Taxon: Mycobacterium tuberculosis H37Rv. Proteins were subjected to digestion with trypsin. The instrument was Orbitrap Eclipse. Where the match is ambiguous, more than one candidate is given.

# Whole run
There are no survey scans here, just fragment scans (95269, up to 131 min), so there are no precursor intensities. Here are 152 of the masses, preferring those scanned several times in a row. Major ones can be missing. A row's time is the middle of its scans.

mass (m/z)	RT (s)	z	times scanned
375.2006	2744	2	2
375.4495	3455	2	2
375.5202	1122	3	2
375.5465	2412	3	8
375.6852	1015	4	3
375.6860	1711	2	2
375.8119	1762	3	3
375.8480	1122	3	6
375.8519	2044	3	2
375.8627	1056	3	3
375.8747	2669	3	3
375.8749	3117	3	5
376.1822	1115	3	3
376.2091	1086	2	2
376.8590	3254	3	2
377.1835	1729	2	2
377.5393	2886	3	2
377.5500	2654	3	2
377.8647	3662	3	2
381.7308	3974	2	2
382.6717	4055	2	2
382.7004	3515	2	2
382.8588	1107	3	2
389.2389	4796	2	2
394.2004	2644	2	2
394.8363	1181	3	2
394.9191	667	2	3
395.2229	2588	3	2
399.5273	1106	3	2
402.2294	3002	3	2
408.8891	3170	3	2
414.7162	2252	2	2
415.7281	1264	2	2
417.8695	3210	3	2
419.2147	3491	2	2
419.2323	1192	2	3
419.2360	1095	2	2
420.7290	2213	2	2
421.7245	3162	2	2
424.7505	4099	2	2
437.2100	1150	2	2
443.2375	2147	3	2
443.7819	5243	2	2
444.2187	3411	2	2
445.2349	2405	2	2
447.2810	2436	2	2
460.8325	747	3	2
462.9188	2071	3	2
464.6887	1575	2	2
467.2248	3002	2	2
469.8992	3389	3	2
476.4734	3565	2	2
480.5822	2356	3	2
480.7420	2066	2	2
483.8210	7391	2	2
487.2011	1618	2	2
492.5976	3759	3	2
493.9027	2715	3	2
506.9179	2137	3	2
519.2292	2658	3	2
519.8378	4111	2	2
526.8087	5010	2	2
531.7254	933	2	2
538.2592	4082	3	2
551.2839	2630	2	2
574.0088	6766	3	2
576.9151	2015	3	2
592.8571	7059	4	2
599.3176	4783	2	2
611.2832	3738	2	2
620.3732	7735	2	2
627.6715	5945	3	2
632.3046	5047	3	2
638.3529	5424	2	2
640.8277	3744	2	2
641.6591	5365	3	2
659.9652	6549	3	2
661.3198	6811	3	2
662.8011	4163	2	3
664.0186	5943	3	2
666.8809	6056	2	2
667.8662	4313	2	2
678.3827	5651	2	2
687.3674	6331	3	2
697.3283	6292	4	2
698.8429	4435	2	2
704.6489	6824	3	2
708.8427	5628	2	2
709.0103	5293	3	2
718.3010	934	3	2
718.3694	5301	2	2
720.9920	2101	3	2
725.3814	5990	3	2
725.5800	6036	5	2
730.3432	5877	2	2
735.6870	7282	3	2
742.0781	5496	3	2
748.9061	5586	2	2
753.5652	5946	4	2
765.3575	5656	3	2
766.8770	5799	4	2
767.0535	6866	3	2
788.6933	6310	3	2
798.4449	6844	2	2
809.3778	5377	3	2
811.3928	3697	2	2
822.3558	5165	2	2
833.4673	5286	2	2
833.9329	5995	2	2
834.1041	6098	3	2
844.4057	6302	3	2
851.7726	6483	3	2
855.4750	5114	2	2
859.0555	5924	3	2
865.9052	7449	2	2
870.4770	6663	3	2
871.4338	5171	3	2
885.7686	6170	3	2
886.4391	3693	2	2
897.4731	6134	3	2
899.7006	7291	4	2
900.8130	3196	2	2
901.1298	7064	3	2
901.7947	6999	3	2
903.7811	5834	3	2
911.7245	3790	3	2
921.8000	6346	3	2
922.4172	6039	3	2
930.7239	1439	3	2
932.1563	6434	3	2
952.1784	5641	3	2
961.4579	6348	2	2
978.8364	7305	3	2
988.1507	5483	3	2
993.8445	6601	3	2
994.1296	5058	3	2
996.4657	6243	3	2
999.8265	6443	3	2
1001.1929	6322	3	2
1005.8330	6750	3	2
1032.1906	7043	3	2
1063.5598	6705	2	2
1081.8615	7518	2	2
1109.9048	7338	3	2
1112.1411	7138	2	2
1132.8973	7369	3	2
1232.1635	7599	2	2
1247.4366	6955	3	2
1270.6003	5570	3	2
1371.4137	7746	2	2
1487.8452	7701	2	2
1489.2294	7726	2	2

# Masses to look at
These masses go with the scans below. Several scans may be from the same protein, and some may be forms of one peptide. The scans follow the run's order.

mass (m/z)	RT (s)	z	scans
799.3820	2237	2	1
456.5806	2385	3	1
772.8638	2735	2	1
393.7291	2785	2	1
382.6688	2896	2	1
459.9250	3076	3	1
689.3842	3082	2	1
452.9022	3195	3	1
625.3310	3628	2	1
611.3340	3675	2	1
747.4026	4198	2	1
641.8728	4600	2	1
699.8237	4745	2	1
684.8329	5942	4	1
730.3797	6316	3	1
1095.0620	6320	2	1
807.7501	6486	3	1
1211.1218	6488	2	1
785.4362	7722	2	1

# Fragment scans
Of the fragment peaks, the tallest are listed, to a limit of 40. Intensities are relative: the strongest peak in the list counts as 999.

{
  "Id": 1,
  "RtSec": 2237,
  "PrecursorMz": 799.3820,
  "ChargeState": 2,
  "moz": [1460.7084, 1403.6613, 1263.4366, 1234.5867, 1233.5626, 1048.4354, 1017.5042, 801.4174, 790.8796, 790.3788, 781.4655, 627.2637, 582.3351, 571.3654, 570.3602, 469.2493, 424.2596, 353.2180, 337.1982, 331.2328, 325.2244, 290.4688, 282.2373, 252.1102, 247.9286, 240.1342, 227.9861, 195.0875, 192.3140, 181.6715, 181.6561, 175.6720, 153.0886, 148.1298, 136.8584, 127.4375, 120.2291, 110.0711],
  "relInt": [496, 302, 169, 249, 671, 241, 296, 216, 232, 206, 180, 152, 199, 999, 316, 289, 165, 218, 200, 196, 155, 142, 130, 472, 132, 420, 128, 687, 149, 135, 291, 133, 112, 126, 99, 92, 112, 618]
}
Labelled peaks:
m/z 801.42: y6
m/z 1017.50: y8
m/z 1233.56: y10
m/z 1403.66: y12
m/z 1460.71: y13
m/z 195.09: b2
m/z 252.11: b3
m/z 790.38: precursor-H2O²⁺
m/z 790.88: precursor-NH3²⁺
m/z 110.07: imm. H
Top candidate: HGGISESEEQQQLR
Chance of being right: 0.90
Could also be: none
From: Uncharacterized protein Rv0898c (Rv0898c, P9WKP5)

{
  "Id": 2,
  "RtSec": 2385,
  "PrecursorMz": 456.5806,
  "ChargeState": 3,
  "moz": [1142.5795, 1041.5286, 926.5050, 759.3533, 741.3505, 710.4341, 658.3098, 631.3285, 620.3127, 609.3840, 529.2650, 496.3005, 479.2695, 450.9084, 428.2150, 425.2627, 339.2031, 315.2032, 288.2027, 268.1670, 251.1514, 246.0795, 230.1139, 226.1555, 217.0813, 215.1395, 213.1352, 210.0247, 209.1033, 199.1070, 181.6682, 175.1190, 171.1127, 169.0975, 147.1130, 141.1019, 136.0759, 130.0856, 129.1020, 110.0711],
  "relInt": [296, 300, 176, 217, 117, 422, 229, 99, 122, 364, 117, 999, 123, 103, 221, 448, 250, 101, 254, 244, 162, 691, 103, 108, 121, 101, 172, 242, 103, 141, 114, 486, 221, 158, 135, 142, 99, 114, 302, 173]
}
Labelled peaks:
m/z 175.12: y1
m/z 288.20: y2
m/z 425.26: y3
m/z 213.14: y3²⁺
m/z 496.30: y4
m/z 609.38: y5
m/z 710.43: y6
m/z 926.51: y8
m/z 1041.53: y9
m/z 1142.58: y10
m/z 620.31: y11²⁺
m/z 226.16: b2
m/z 529.27: b5
m/z 658.31: b6
m/z 759.35: b7
m/z 479.27: y4-NH3
m/z 741.35: b7-H2O
m/z 428.22: b8-NH3²⁺
m/z 450.91: precursor-NH3³⁺
m/z 171.11: int PT-CO
m/z 199.11: int PT
m/z 209.10: int AH
m/z 215.14: int TL
m/z 217.08: int TD
m/z 251.15: int HI
m/z 110.07: imm. H
Top candidate: KPTDSETLAHIR
Chance of being right: 0.99
Could also be: none
From: Uncharacterized protein Rv0898c (Rv0898c, P9WKP5)

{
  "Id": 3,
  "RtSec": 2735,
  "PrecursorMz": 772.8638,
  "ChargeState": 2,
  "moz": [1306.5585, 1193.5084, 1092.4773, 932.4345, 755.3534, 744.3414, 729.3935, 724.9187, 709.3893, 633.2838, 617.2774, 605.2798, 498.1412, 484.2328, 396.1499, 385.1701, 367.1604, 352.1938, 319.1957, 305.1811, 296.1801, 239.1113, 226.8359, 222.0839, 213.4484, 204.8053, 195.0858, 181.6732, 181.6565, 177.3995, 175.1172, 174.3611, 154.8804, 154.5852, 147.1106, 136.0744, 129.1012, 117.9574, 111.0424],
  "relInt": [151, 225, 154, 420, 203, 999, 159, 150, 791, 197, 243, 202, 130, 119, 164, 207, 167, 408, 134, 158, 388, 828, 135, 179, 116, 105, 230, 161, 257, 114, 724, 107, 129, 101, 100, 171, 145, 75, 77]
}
Labelled peaks:
m/z 147.11: y1
m/z 305.18: y3
m/z 932.43: y9
m/z 1092.48: y10
m/z 1193.51: y11
m/z 239.11: b2
m/z 352.19: b3
m/z 129.10: y1-H2O
Top candidate: THLTC(cam)PC(cam)GEAITGK
Chance of being right: 0.90
Could also be: none
From: DUF1059 domain-containing protein (CAB90_01305, A0A2I7W5P1)

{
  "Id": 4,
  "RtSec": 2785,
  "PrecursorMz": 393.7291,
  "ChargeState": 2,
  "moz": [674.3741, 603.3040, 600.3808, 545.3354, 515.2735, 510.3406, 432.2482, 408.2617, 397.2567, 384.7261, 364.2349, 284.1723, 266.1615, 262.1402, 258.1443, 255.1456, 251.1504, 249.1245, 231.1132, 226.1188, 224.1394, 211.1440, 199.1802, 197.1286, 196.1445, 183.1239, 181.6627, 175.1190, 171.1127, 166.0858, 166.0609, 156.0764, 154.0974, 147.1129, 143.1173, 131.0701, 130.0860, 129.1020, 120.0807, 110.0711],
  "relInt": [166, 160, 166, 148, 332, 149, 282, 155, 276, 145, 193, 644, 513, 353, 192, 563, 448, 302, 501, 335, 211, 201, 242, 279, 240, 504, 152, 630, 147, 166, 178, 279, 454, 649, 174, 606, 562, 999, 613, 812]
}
Labelled peaks: no assignments
Top candidate: unknown

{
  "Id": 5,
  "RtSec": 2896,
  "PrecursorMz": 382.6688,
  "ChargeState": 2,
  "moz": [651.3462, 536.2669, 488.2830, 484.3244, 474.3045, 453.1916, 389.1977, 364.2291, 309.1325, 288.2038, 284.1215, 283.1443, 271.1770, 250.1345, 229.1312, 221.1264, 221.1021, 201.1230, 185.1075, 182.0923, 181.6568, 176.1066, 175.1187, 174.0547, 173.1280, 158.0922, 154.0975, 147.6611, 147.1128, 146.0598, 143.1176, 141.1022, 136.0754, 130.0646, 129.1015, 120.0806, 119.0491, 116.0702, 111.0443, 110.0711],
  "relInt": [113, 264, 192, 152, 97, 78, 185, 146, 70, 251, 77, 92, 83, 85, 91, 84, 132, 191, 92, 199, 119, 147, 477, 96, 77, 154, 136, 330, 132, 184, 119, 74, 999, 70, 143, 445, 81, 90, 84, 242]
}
Labelled peaks: no assignments
Top candidate: no reliable match

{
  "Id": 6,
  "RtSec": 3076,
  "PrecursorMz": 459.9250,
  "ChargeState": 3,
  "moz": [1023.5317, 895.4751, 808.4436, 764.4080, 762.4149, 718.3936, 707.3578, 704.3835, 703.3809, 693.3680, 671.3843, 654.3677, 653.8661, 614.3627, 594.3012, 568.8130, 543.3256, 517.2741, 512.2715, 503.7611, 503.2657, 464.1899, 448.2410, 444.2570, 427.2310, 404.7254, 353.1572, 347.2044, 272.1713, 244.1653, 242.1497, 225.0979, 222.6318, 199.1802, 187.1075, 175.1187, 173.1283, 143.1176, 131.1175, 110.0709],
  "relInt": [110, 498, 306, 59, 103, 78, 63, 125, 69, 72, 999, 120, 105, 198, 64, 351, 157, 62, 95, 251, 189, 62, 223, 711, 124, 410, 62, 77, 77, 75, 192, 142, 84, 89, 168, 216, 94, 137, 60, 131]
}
Labelled peaks:
m/z 175.12: y1
m/z 347.20: y3
m/z 444.26: y4
m/z 222.63: y4²⁺
m/z 543.33: y5
m/z 614.36: y6
m/z 671.38: y7
m/z 808.44: y8
m/z 404.73: y8²⁺
m/z 895.48: y9
m/z 448.24: y9²⁺
m/z 1023.53: y10
m/z 512.27: y10²⁺
m/z 568.81: y11²⁺
m/z 653.87: y13²⁺
m/z 242.15: b3
m/z 764.41: b8
m/z 427.23: y4-NH3
m/z 503.27: y10-H2O²⁺
m/z 503.76: y10-NH3²⁺
m/z 225.10: int SH
m/z 353.16: int QSH
m/z 110.07: imm. H
m/z 654.37: y13²⁺ isotope
Top candidate: AGILQSHGAVPTAR
Chance of being right: 0.99
Could also be: none
From: Putative S-adenosyl-L-methionine-dependent methyltransferase Rv0145 (Rv0145, P9WFJ1)

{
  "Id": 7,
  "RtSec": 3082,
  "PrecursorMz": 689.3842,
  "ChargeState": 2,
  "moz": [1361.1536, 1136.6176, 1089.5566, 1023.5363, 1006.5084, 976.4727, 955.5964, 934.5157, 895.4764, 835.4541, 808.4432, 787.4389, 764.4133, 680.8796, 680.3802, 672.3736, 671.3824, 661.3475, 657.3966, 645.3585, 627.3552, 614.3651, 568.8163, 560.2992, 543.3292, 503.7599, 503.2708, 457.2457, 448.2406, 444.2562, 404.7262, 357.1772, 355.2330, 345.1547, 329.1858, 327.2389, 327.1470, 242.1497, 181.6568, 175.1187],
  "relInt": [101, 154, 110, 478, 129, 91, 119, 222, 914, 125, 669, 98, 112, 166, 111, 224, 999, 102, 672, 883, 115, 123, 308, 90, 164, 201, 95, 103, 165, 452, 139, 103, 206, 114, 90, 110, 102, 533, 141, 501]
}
The same neutral mass as scan 6, in a different charge state and at about the same time. Shared peaks include scan 6's y6, y7, y8, y8²⁺, y9, y9²⁺, y10 and y11²⁺.
Labelled peaks:
m/z 175.12: y1
m/z 444.26: y4
m/z 543.33: y5
m/z 614.37: y6
m/z 671.38: y7
m/z 808.44: y8
m/z 404.73: y8²⁺
m/z 895.48: y9
m/z 448.24: y9²⁺
m/z 1023.54: y10
m/z 1136.62: y11
m/z 568.82: y11²⁺
m/z 242.15: b3
m/z 355.23: b4
m/z 764.41: b8
m/z 835.45: b9
m/z 934.52: b10
m/z 1006.51: y10-NH3
m/z 503.27: y10-H2O²⁺
m/z 503.76: y10-NH3²⁺
m/z 560.30: y11-NH3²⁺
m/z 645.36: y13-NH3²⁺
m/z 327.24: a4
m/z 680.38: precursor-H2O²⁺
m/z 680.88: precursor-NH3²⁺
Top candidate: AGILQSHGAVPTAR
Chance of being right: 0.99
Could also be: none
From: Putative S-adenosyl-L-methionine-dependent methyltransferase Rv0145 (Rv0145, P9WFJ1)

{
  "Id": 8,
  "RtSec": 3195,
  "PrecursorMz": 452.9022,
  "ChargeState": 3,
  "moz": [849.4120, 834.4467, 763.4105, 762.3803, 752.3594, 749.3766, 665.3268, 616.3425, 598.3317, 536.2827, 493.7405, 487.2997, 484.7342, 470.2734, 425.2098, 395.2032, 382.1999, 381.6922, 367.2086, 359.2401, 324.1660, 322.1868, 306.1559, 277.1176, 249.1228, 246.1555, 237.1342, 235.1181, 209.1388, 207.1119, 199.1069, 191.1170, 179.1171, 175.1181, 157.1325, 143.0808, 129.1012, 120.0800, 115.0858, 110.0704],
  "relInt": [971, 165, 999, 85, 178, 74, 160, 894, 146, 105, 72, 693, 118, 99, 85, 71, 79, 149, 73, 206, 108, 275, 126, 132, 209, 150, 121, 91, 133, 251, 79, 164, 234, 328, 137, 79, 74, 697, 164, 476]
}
Labelled peaks:
m/z 175.12: y1
m/z 752.36: y6
m/z 849.41: y7
m/z 425.21: y7²⁺
m/z 493.74: y8²⁺
m/z 484.73: y8-H2O²⁺
m/z 157.13: a2
m/z 306.16: int SVH-H2O
m/z 324.17: int SVH
m/z 395.20: int ASVH
m/z 110.07: imm. H
Top candidate: LASVHPGLEYDR
Chance of being right: 0.75
Could also be: none
From: DUF1059 domain-containing protein (CAB90_01305, A0A2I7W5P1), if the peptide is right

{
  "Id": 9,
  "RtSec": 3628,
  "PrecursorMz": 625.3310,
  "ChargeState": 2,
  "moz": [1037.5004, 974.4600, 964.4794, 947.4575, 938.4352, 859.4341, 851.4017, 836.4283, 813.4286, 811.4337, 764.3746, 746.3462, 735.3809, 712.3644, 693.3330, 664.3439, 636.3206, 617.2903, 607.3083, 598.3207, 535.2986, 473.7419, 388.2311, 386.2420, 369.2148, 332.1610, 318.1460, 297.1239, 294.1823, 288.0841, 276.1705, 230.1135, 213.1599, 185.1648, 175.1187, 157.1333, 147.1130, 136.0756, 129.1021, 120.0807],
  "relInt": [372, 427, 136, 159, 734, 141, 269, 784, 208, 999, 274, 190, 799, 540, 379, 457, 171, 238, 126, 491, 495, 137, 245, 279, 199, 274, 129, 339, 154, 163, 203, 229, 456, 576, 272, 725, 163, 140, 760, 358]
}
Labelled peaks:
m/z 175.12: y1
m/z 693.33: y6
m/z 764.37: y7
m/z 851.40: y8
m/z 938.44: y9
m/z 1037.50: y10
m/z 213.16: b2
m/z 185.16: a2
m/z 230.11: int AGT
Top candidate: VLVSSAGTAW(diox)AR
Chance of being right: 0.85
Could also be: none
From: Putative S-adenosyl-L-methionine-dependent methyltransferase Rv0145 (Rv0145, P9WFJ1)

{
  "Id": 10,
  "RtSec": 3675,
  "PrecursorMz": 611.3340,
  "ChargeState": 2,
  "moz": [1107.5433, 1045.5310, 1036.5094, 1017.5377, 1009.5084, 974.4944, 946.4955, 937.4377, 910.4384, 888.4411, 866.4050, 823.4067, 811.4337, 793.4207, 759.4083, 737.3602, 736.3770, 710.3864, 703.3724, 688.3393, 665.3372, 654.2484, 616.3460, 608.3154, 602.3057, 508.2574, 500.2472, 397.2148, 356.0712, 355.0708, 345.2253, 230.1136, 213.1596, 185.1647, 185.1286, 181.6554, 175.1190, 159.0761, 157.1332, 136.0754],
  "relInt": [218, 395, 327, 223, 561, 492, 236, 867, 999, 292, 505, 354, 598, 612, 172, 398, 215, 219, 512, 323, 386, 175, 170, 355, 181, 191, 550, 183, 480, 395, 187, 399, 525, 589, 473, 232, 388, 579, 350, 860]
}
Relative to scan 9, this peptide measures about 27.99 Da lighter. Shared peaks include scan 9's b2 and y1. Shifted by that mass: scan 9's y6 to 665.34, y7 to 736.38, y8 to 823.41, y9 to 910.44, y10 to 1009.51.
Labelled peaks:
m/z 175.12: y1
m/z 608.32: y5
m/z 665.34: y6
m/z 736.38: y7
m/z 823.41: y8
m/z 910.44: y9
m/z 1009.51: y10
m/z 213.16: b2
m/z 185.16: a2
m/z 230.11: int AGT
Top candidate: VLVSSAGTAW(kyn)AR
Chance of being right: 0.85
Could also be: none
From: Putative S-adenosyl-L-methionine-dependent methyltransferase Rv0145 (Rv0145, P9WFJ1)

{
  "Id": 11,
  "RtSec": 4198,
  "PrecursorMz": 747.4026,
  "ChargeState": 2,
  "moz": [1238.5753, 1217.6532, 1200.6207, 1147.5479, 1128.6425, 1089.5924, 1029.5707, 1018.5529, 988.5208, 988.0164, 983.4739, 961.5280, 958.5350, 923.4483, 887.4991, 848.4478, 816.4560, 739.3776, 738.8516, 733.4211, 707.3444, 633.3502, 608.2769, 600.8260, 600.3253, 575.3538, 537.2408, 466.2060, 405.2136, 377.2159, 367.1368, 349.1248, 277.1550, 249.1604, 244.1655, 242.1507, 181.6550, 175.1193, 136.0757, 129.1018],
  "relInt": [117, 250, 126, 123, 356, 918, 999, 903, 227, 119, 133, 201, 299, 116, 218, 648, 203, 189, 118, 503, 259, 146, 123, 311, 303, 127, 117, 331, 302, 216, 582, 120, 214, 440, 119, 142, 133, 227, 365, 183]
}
Labelled peaks:
m/z 175.12: y1
m/z 377.22: y3
m/z 575.35: y5
m/z 733.42: y7
m/z 848.45: y8
m/z 961.53: y9
m/z 1018.55: y10
m/z 1089.59: y11
m/z 1217.65: y12
m/z 277.16: b2
m/z 405.21: b3
m/z 600.33: y12-H2O²⁺
m/z 1200.62: b12-H2O
m/z 249.16: a2
m/z 242.15: int LQ
m/z 136.08: imm. Y
m/z 600.83: y12-H2O²⁺ isotope
Top candidate: YLQAGLDGTVVTTR
Chance of being right: 0.99
Could also be: none
From: (3aS,4S,5R,7aS)-5-hydroxy-7a-methyl-1-oxo-octahydro-1H-indene-4-carboxyl-CoA dehydrogenase (ipdC, P71847)

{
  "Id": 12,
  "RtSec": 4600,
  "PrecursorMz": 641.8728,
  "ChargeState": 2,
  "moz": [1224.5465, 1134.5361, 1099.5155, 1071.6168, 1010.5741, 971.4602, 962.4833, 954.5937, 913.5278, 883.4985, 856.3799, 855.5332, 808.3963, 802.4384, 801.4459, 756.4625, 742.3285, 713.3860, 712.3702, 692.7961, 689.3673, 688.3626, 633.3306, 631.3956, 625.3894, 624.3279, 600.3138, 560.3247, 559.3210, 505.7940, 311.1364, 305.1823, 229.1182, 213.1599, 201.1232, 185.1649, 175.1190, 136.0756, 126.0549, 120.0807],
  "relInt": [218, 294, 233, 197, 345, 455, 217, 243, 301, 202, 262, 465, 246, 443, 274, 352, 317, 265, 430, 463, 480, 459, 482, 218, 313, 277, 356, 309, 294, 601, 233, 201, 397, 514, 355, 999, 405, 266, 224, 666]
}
Labelled peaks:
m/z 756.46: y8
m/z 855.53: y9
m/z 954.59: y10
m/z 201.12: y2-NH3
m/z 311.14: b4-H2O
Top candidate: EAGAVVIPSIGAAK
Chance of being right: 0.60
Could also be: none
From: (3aS,4S,5R,7aS)-5-hydroxy-7a-methyl-1-oxo-octahydro-1H-indene-4-carboxyl-CoA dehydrogenase (ipdC, P71847), if the peptide is right

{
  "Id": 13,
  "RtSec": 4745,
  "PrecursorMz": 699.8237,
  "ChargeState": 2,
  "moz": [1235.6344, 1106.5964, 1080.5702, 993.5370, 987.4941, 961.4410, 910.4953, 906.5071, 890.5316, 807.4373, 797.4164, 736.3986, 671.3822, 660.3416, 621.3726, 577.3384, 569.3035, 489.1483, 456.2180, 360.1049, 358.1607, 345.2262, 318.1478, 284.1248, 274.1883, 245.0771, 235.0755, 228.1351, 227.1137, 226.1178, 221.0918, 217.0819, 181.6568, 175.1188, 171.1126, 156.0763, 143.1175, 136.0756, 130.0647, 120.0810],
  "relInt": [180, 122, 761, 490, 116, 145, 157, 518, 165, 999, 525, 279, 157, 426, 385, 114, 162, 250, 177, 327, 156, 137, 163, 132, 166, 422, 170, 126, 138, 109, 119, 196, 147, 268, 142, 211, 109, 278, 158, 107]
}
Labelled peaks:
m/z 156.08: y1
m/z 227.11: y2
m/z 456.22: y4
m/z 569.30: y5
m/z 797.42: y7
m/z 910.50: y8
m/z 245.08: b2
m/z 360.10: b3
m/z 489.15: b4
m/z 217.08: a2
m/z 358.16: int DEL
Top candidate: DEDELVELTQAH
Chance of being right: 0.99
Could also be: none
From: DUF1059 domain-containing protein (CAB90_01305, A0A2I7W5P1)

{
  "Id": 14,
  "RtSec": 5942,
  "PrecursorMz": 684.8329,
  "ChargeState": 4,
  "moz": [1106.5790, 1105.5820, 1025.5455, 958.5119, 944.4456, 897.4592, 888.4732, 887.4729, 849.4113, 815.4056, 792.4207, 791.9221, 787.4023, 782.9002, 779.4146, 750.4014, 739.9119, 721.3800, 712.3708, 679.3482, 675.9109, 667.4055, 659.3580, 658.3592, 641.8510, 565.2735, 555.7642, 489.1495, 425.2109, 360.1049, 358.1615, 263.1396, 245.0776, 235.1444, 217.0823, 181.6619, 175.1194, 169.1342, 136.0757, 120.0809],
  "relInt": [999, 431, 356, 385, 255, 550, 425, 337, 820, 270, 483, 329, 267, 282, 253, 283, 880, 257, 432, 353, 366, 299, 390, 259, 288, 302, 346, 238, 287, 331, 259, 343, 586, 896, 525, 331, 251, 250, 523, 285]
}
Relative to scan 13, this peptide measures about 1337.67 Da heavier. Recurring here: scan 13's b2, b3 and b4.
Labelled peaks:
m/z 175.12: y1
m/z 849.41: y7
m/z 425.21: y7²⁺
m/z 782.90: y14²⁺
m/z 897.46: y16²⁺
m/z 679.35: y18³⁺
m/z 712.37: y19³⁺
m/z 245.08: b2
m/z 360.10: b3
m/z 489.15: b4
m/z 217.08: a2
m/z 358.16: int DEL
m/z 136.08: imm. Y
Top candidate: DEDELVELTQAHLASVHPGLEYDR
Chance of being right: 0.90
Could also be: none
From: DUF1059 domain-containing protein (CAB90_01305, A0A2I7W5P1)

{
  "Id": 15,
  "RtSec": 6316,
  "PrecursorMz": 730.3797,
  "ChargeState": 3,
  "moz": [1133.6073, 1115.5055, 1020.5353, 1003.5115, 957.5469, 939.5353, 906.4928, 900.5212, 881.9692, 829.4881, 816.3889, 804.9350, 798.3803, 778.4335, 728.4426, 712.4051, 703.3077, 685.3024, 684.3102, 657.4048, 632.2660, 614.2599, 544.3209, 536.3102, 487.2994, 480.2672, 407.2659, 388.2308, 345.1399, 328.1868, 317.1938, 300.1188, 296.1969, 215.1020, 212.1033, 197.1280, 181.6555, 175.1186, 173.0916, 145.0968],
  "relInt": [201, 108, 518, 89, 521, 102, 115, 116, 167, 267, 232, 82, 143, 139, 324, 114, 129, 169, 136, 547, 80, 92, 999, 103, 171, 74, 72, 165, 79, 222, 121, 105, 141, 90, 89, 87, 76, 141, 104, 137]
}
Labelled peaks:
m/z 175.12: y1
m/z 317.19: y3
m/z 388.23: y4
m/z 487.30: y5
m/z 544.32: y6
m/z 657.40: y7
m/z 728.44: y8
m/z 829.49: y9
m/z 900.52: y10
m/z 957.55: y11
m/z 173.09: b2
m/z 345.14: b4
m/z 632.27: b6
m/z 703.31: b7
m/z 816.39: b8
m/z 939.54: y11-H2O
m/z 212.10: b3-H2O
m/z 614.26: b6-H2O
m/z 798.38: b8-H2O
m/z 1115.51: b11-H2O
m/z 145.10: a2
Top candidate: TAGDTWAITESVGATALGVAAAR
Chance of being right: 0.99
Could also be: none
From: Putative S-adenosyl-L-methionine-dependent methyltransferase Rv0145 (Rv0145, P9WFJ1)
Likely also present: VDLLNQEIEFLK, 2+, precursor 730.90. Ions: b2 215.10, b3 328.19, y3 407.27, y4 536.31, y6 778.43, y7 906.49, y8 1020.54

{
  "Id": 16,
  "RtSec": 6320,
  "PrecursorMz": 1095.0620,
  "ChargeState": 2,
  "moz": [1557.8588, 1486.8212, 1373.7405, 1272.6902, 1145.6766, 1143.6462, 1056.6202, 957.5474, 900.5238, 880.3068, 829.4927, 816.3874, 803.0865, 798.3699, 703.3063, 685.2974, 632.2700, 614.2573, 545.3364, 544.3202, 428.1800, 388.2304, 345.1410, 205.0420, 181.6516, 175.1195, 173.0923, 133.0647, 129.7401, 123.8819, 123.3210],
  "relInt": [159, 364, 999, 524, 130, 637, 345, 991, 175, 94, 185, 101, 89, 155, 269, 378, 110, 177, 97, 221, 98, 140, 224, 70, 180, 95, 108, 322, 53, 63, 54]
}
The same neutral mass as scan 15, in a different charge state and at about the same time. Recurring here: scan 15's b7, b8, y1, y4, y6, y9, y10 and y11.
Labelled peaks:
m/z 175.12: y1
m/z 388.23: y4
m/z 544.32: y6
m/z 829.49: y9
m/z 900.52: y10
m/z 957.55: y11
m/z 1056.62: y12
m/z 1143.65: y13
m/z 1272.69: y14
m/z 1373.74: y15
m/z 1486.82: y16
m/z 1557.86: y17
m/z 173.09: b2
m/z 345.14: b4
m/z 632.27: b6
m/z 703.31: b7
m/z 816.39: b8
m/z 428.18: b5-H2O
m/z 614.26: b6-H2O
m/z 685.30: b7-H2O
Top candidate: TAGDTWAITESVGATALGVAAAR
Chance of being right: 0.99
Could also be: none
From: Putative S-adenosyl-L-methionine-dependent methyltransferase Rv0145 (Rv0145, P9WFJ1)

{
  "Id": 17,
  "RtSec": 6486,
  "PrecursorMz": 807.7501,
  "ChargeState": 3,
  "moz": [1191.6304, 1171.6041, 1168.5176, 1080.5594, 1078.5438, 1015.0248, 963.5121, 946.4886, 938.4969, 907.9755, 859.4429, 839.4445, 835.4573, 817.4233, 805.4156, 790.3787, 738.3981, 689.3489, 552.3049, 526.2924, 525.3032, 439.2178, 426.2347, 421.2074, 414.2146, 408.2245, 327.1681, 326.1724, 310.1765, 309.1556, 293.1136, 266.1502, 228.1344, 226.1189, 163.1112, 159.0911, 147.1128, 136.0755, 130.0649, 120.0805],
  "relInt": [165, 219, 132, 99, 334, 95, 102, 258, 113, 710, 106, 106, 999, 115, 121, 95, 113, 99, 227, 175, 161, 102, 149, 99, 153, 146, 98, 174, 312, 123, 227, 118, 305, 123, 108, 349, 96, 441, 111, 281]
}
Labelled peaks:
m/z 147.11: y1
m/z 310.18: y2
m/z 439.22: y3
m/z 552.30: y4
m/z 738.40: y6
m/z 835.46: y7
m/z 963.51: y8
m/z 1078.54: y9
m/z 1191.63: y10
m/z 228.13: b2
m/z 414.21: b3
m/z 839.44: b8
m/z 938.50: b9
m/z 421.21: y3-H2O
m/z 946.49: y8-NH3
m/z 226.12: int QP
m/z 293.11: int YE
m/z 327.17: int PAGT
m/z 426.23: int PAGTV
m/z 525.30: int PAGTVV
m/z 689.35: int PSVLEY
m/z 136.08: imm. Y
m/z 159.09: imm. W
Top candidate: LNWPAGTVVYEIDQPSVLEYK
Chance of being right: 0.99
Could also be: none
From: Putative S-adenosyl-L-methionine-dependent methyltransferase Rv0145 (Rv0145, P9WFJ1)

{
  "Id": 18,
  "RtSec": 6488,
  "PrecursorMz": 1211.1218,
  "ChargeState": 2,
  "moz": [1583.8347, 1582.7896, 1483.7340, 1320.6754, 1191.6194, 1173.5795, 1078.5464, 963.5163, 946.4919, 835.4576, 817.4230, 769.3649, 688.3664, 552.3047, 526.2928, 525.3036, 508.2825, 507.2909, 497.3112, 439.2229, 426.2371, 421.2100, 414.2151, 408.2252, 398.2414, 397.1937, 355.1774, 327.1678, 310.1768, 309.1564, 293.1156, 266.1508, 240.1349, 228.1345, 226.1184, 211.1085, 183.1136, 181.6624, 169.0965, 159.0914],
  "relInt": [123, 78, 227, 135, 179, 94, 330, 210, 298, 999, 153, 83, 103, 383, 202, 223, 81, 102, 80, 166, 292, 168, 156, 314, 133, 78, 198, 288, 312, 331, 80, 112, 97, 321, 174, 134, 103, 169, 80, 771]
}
Same neutral mass as scan 17, at another charge and at about the same time. Recurring here: scan 17's b3, y2, y3, y4, y7, y8, y9 and y10.
Labelled peaks:
m/z 310.18: y2
m/z 439.22: y3
m/z 552.30: y4
m/z 835.46: y7
m/z 963.52: y8
m/z 1078.55: y9
m/z 1191.62: y10
m/z 1320.68: y11
m/z 1483.73: y12
m/z 1582.79: y13
m/z 228.13: b2
m/z 414.22: b3
m/z 421.21: y3-H2O
m/z 946.49: y8-NH3
m/z 211.11: b2-NH3
m/z 169.10: int PA
m/z 226.12: int QP
m/z 293.12: int YE
m/z 327.17: int PAGT
m/z 355.18: int WPA
m/z 426.24: int PAGTV
m/z 525.30: int PAGTVV
m/z 159.09: imm. W
Top candidate: LNWPAGTVVYEIDQPSVLEYK
Chance of being right: 0.99
Could also be: none
From: Putative S-adenosyl-L-methionine-dependent methyltransferase Rv0145 (Rv0145, P9WFJ1)

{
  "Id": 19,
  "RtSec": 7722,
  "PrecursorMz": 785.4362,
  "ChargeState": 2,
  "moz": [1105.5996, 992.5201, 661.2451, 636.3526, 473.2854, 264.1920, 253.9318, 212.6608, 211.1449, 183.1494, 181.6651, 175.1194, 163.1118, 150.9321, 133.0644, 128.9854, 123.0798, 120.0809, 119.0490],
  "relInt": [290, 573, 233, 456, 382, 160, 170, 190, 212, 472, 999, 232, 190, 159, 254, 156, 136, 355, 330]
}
Labelled peaks: no assignments
Top candidate: no confident match

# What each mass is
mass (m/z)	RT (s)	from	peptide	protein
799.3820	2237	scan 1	HGGISESEEQQQLR	Rv0898c
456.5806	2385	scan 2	KPTDSETLAHIR	Rv0898c
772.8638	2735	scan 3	THLTC(cam)PC(cam)GEAITGK	DUF1059 domain-containing protein (A0A2I7W5P1)
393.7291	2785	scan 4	not assigned	-
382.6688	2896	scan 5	not assigned	-
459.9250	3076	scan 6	AGILQSHGAVPTAR	Rv0145
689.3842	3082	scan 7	AGILQSHGAVPTAR	Rv0145
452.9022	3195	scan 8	LASVHPGLEYDR (uncertain)	DUF1059 domain-containing protein (A0A2I7W5P1), if the peptide is right
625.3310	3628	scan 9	VLVSSAGTAW(diox)AR	Rv0145
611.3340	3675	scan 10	VLVSSAGTAW(kyn)AR	Rv0145
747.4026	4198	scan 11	YLQAGLDGTVVTTR	ipdC
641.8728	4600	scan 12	EAGAVVIPSIGAAK (uncertain)	ipdC, if the peptide is right
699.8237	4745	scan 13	DEDELVELTQAH	DUF1059 domain-containing protein (A0A2I7W5P1)
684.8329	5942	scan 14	DEDELVELTQAHLASVHPGLEYDR	DUF1059 domain-containing protein (A0A2I7W5P1)
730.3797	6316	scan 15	TAGDTWAITESVGATALGVAAAR	Rv0145
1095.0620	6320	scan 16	TAGDTWAITESVGATALGVAAAR	Rv0145
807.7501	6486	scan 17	LNWPAGTVVYEIDQPSVLEYK	Rv0145
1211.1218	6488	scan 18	LNWPAGTVVYEIDQPSVLEYK	Rv0145
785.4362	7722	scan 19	not assigned	-

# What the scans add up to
- Scans 1 and 2: 2 peptides of Uncharacterized protein Rv0898c (Rv0898c, P9WKP5). These scans cover residues 6-17 and 32-45 of its 87 residues.
- Scans 3, 13 and 14: 3 peptides of DUF1059 domain-containing protein (CAB90_01305, A0A2I7W5P1). These scans cover residues 3-40 of its 48 residues. Scan 8 may belong here too.
- Scans 6, 7, 9, 10, 15, 16, 17 and 18: 4 peptides of Putative S-adenosyl-L-methionine-dependent methyltransferase Rv0145 (Rv0145, P9WFJ1). These scans cover residues 10-32, 50-61 and 123-157 of its 311 residues.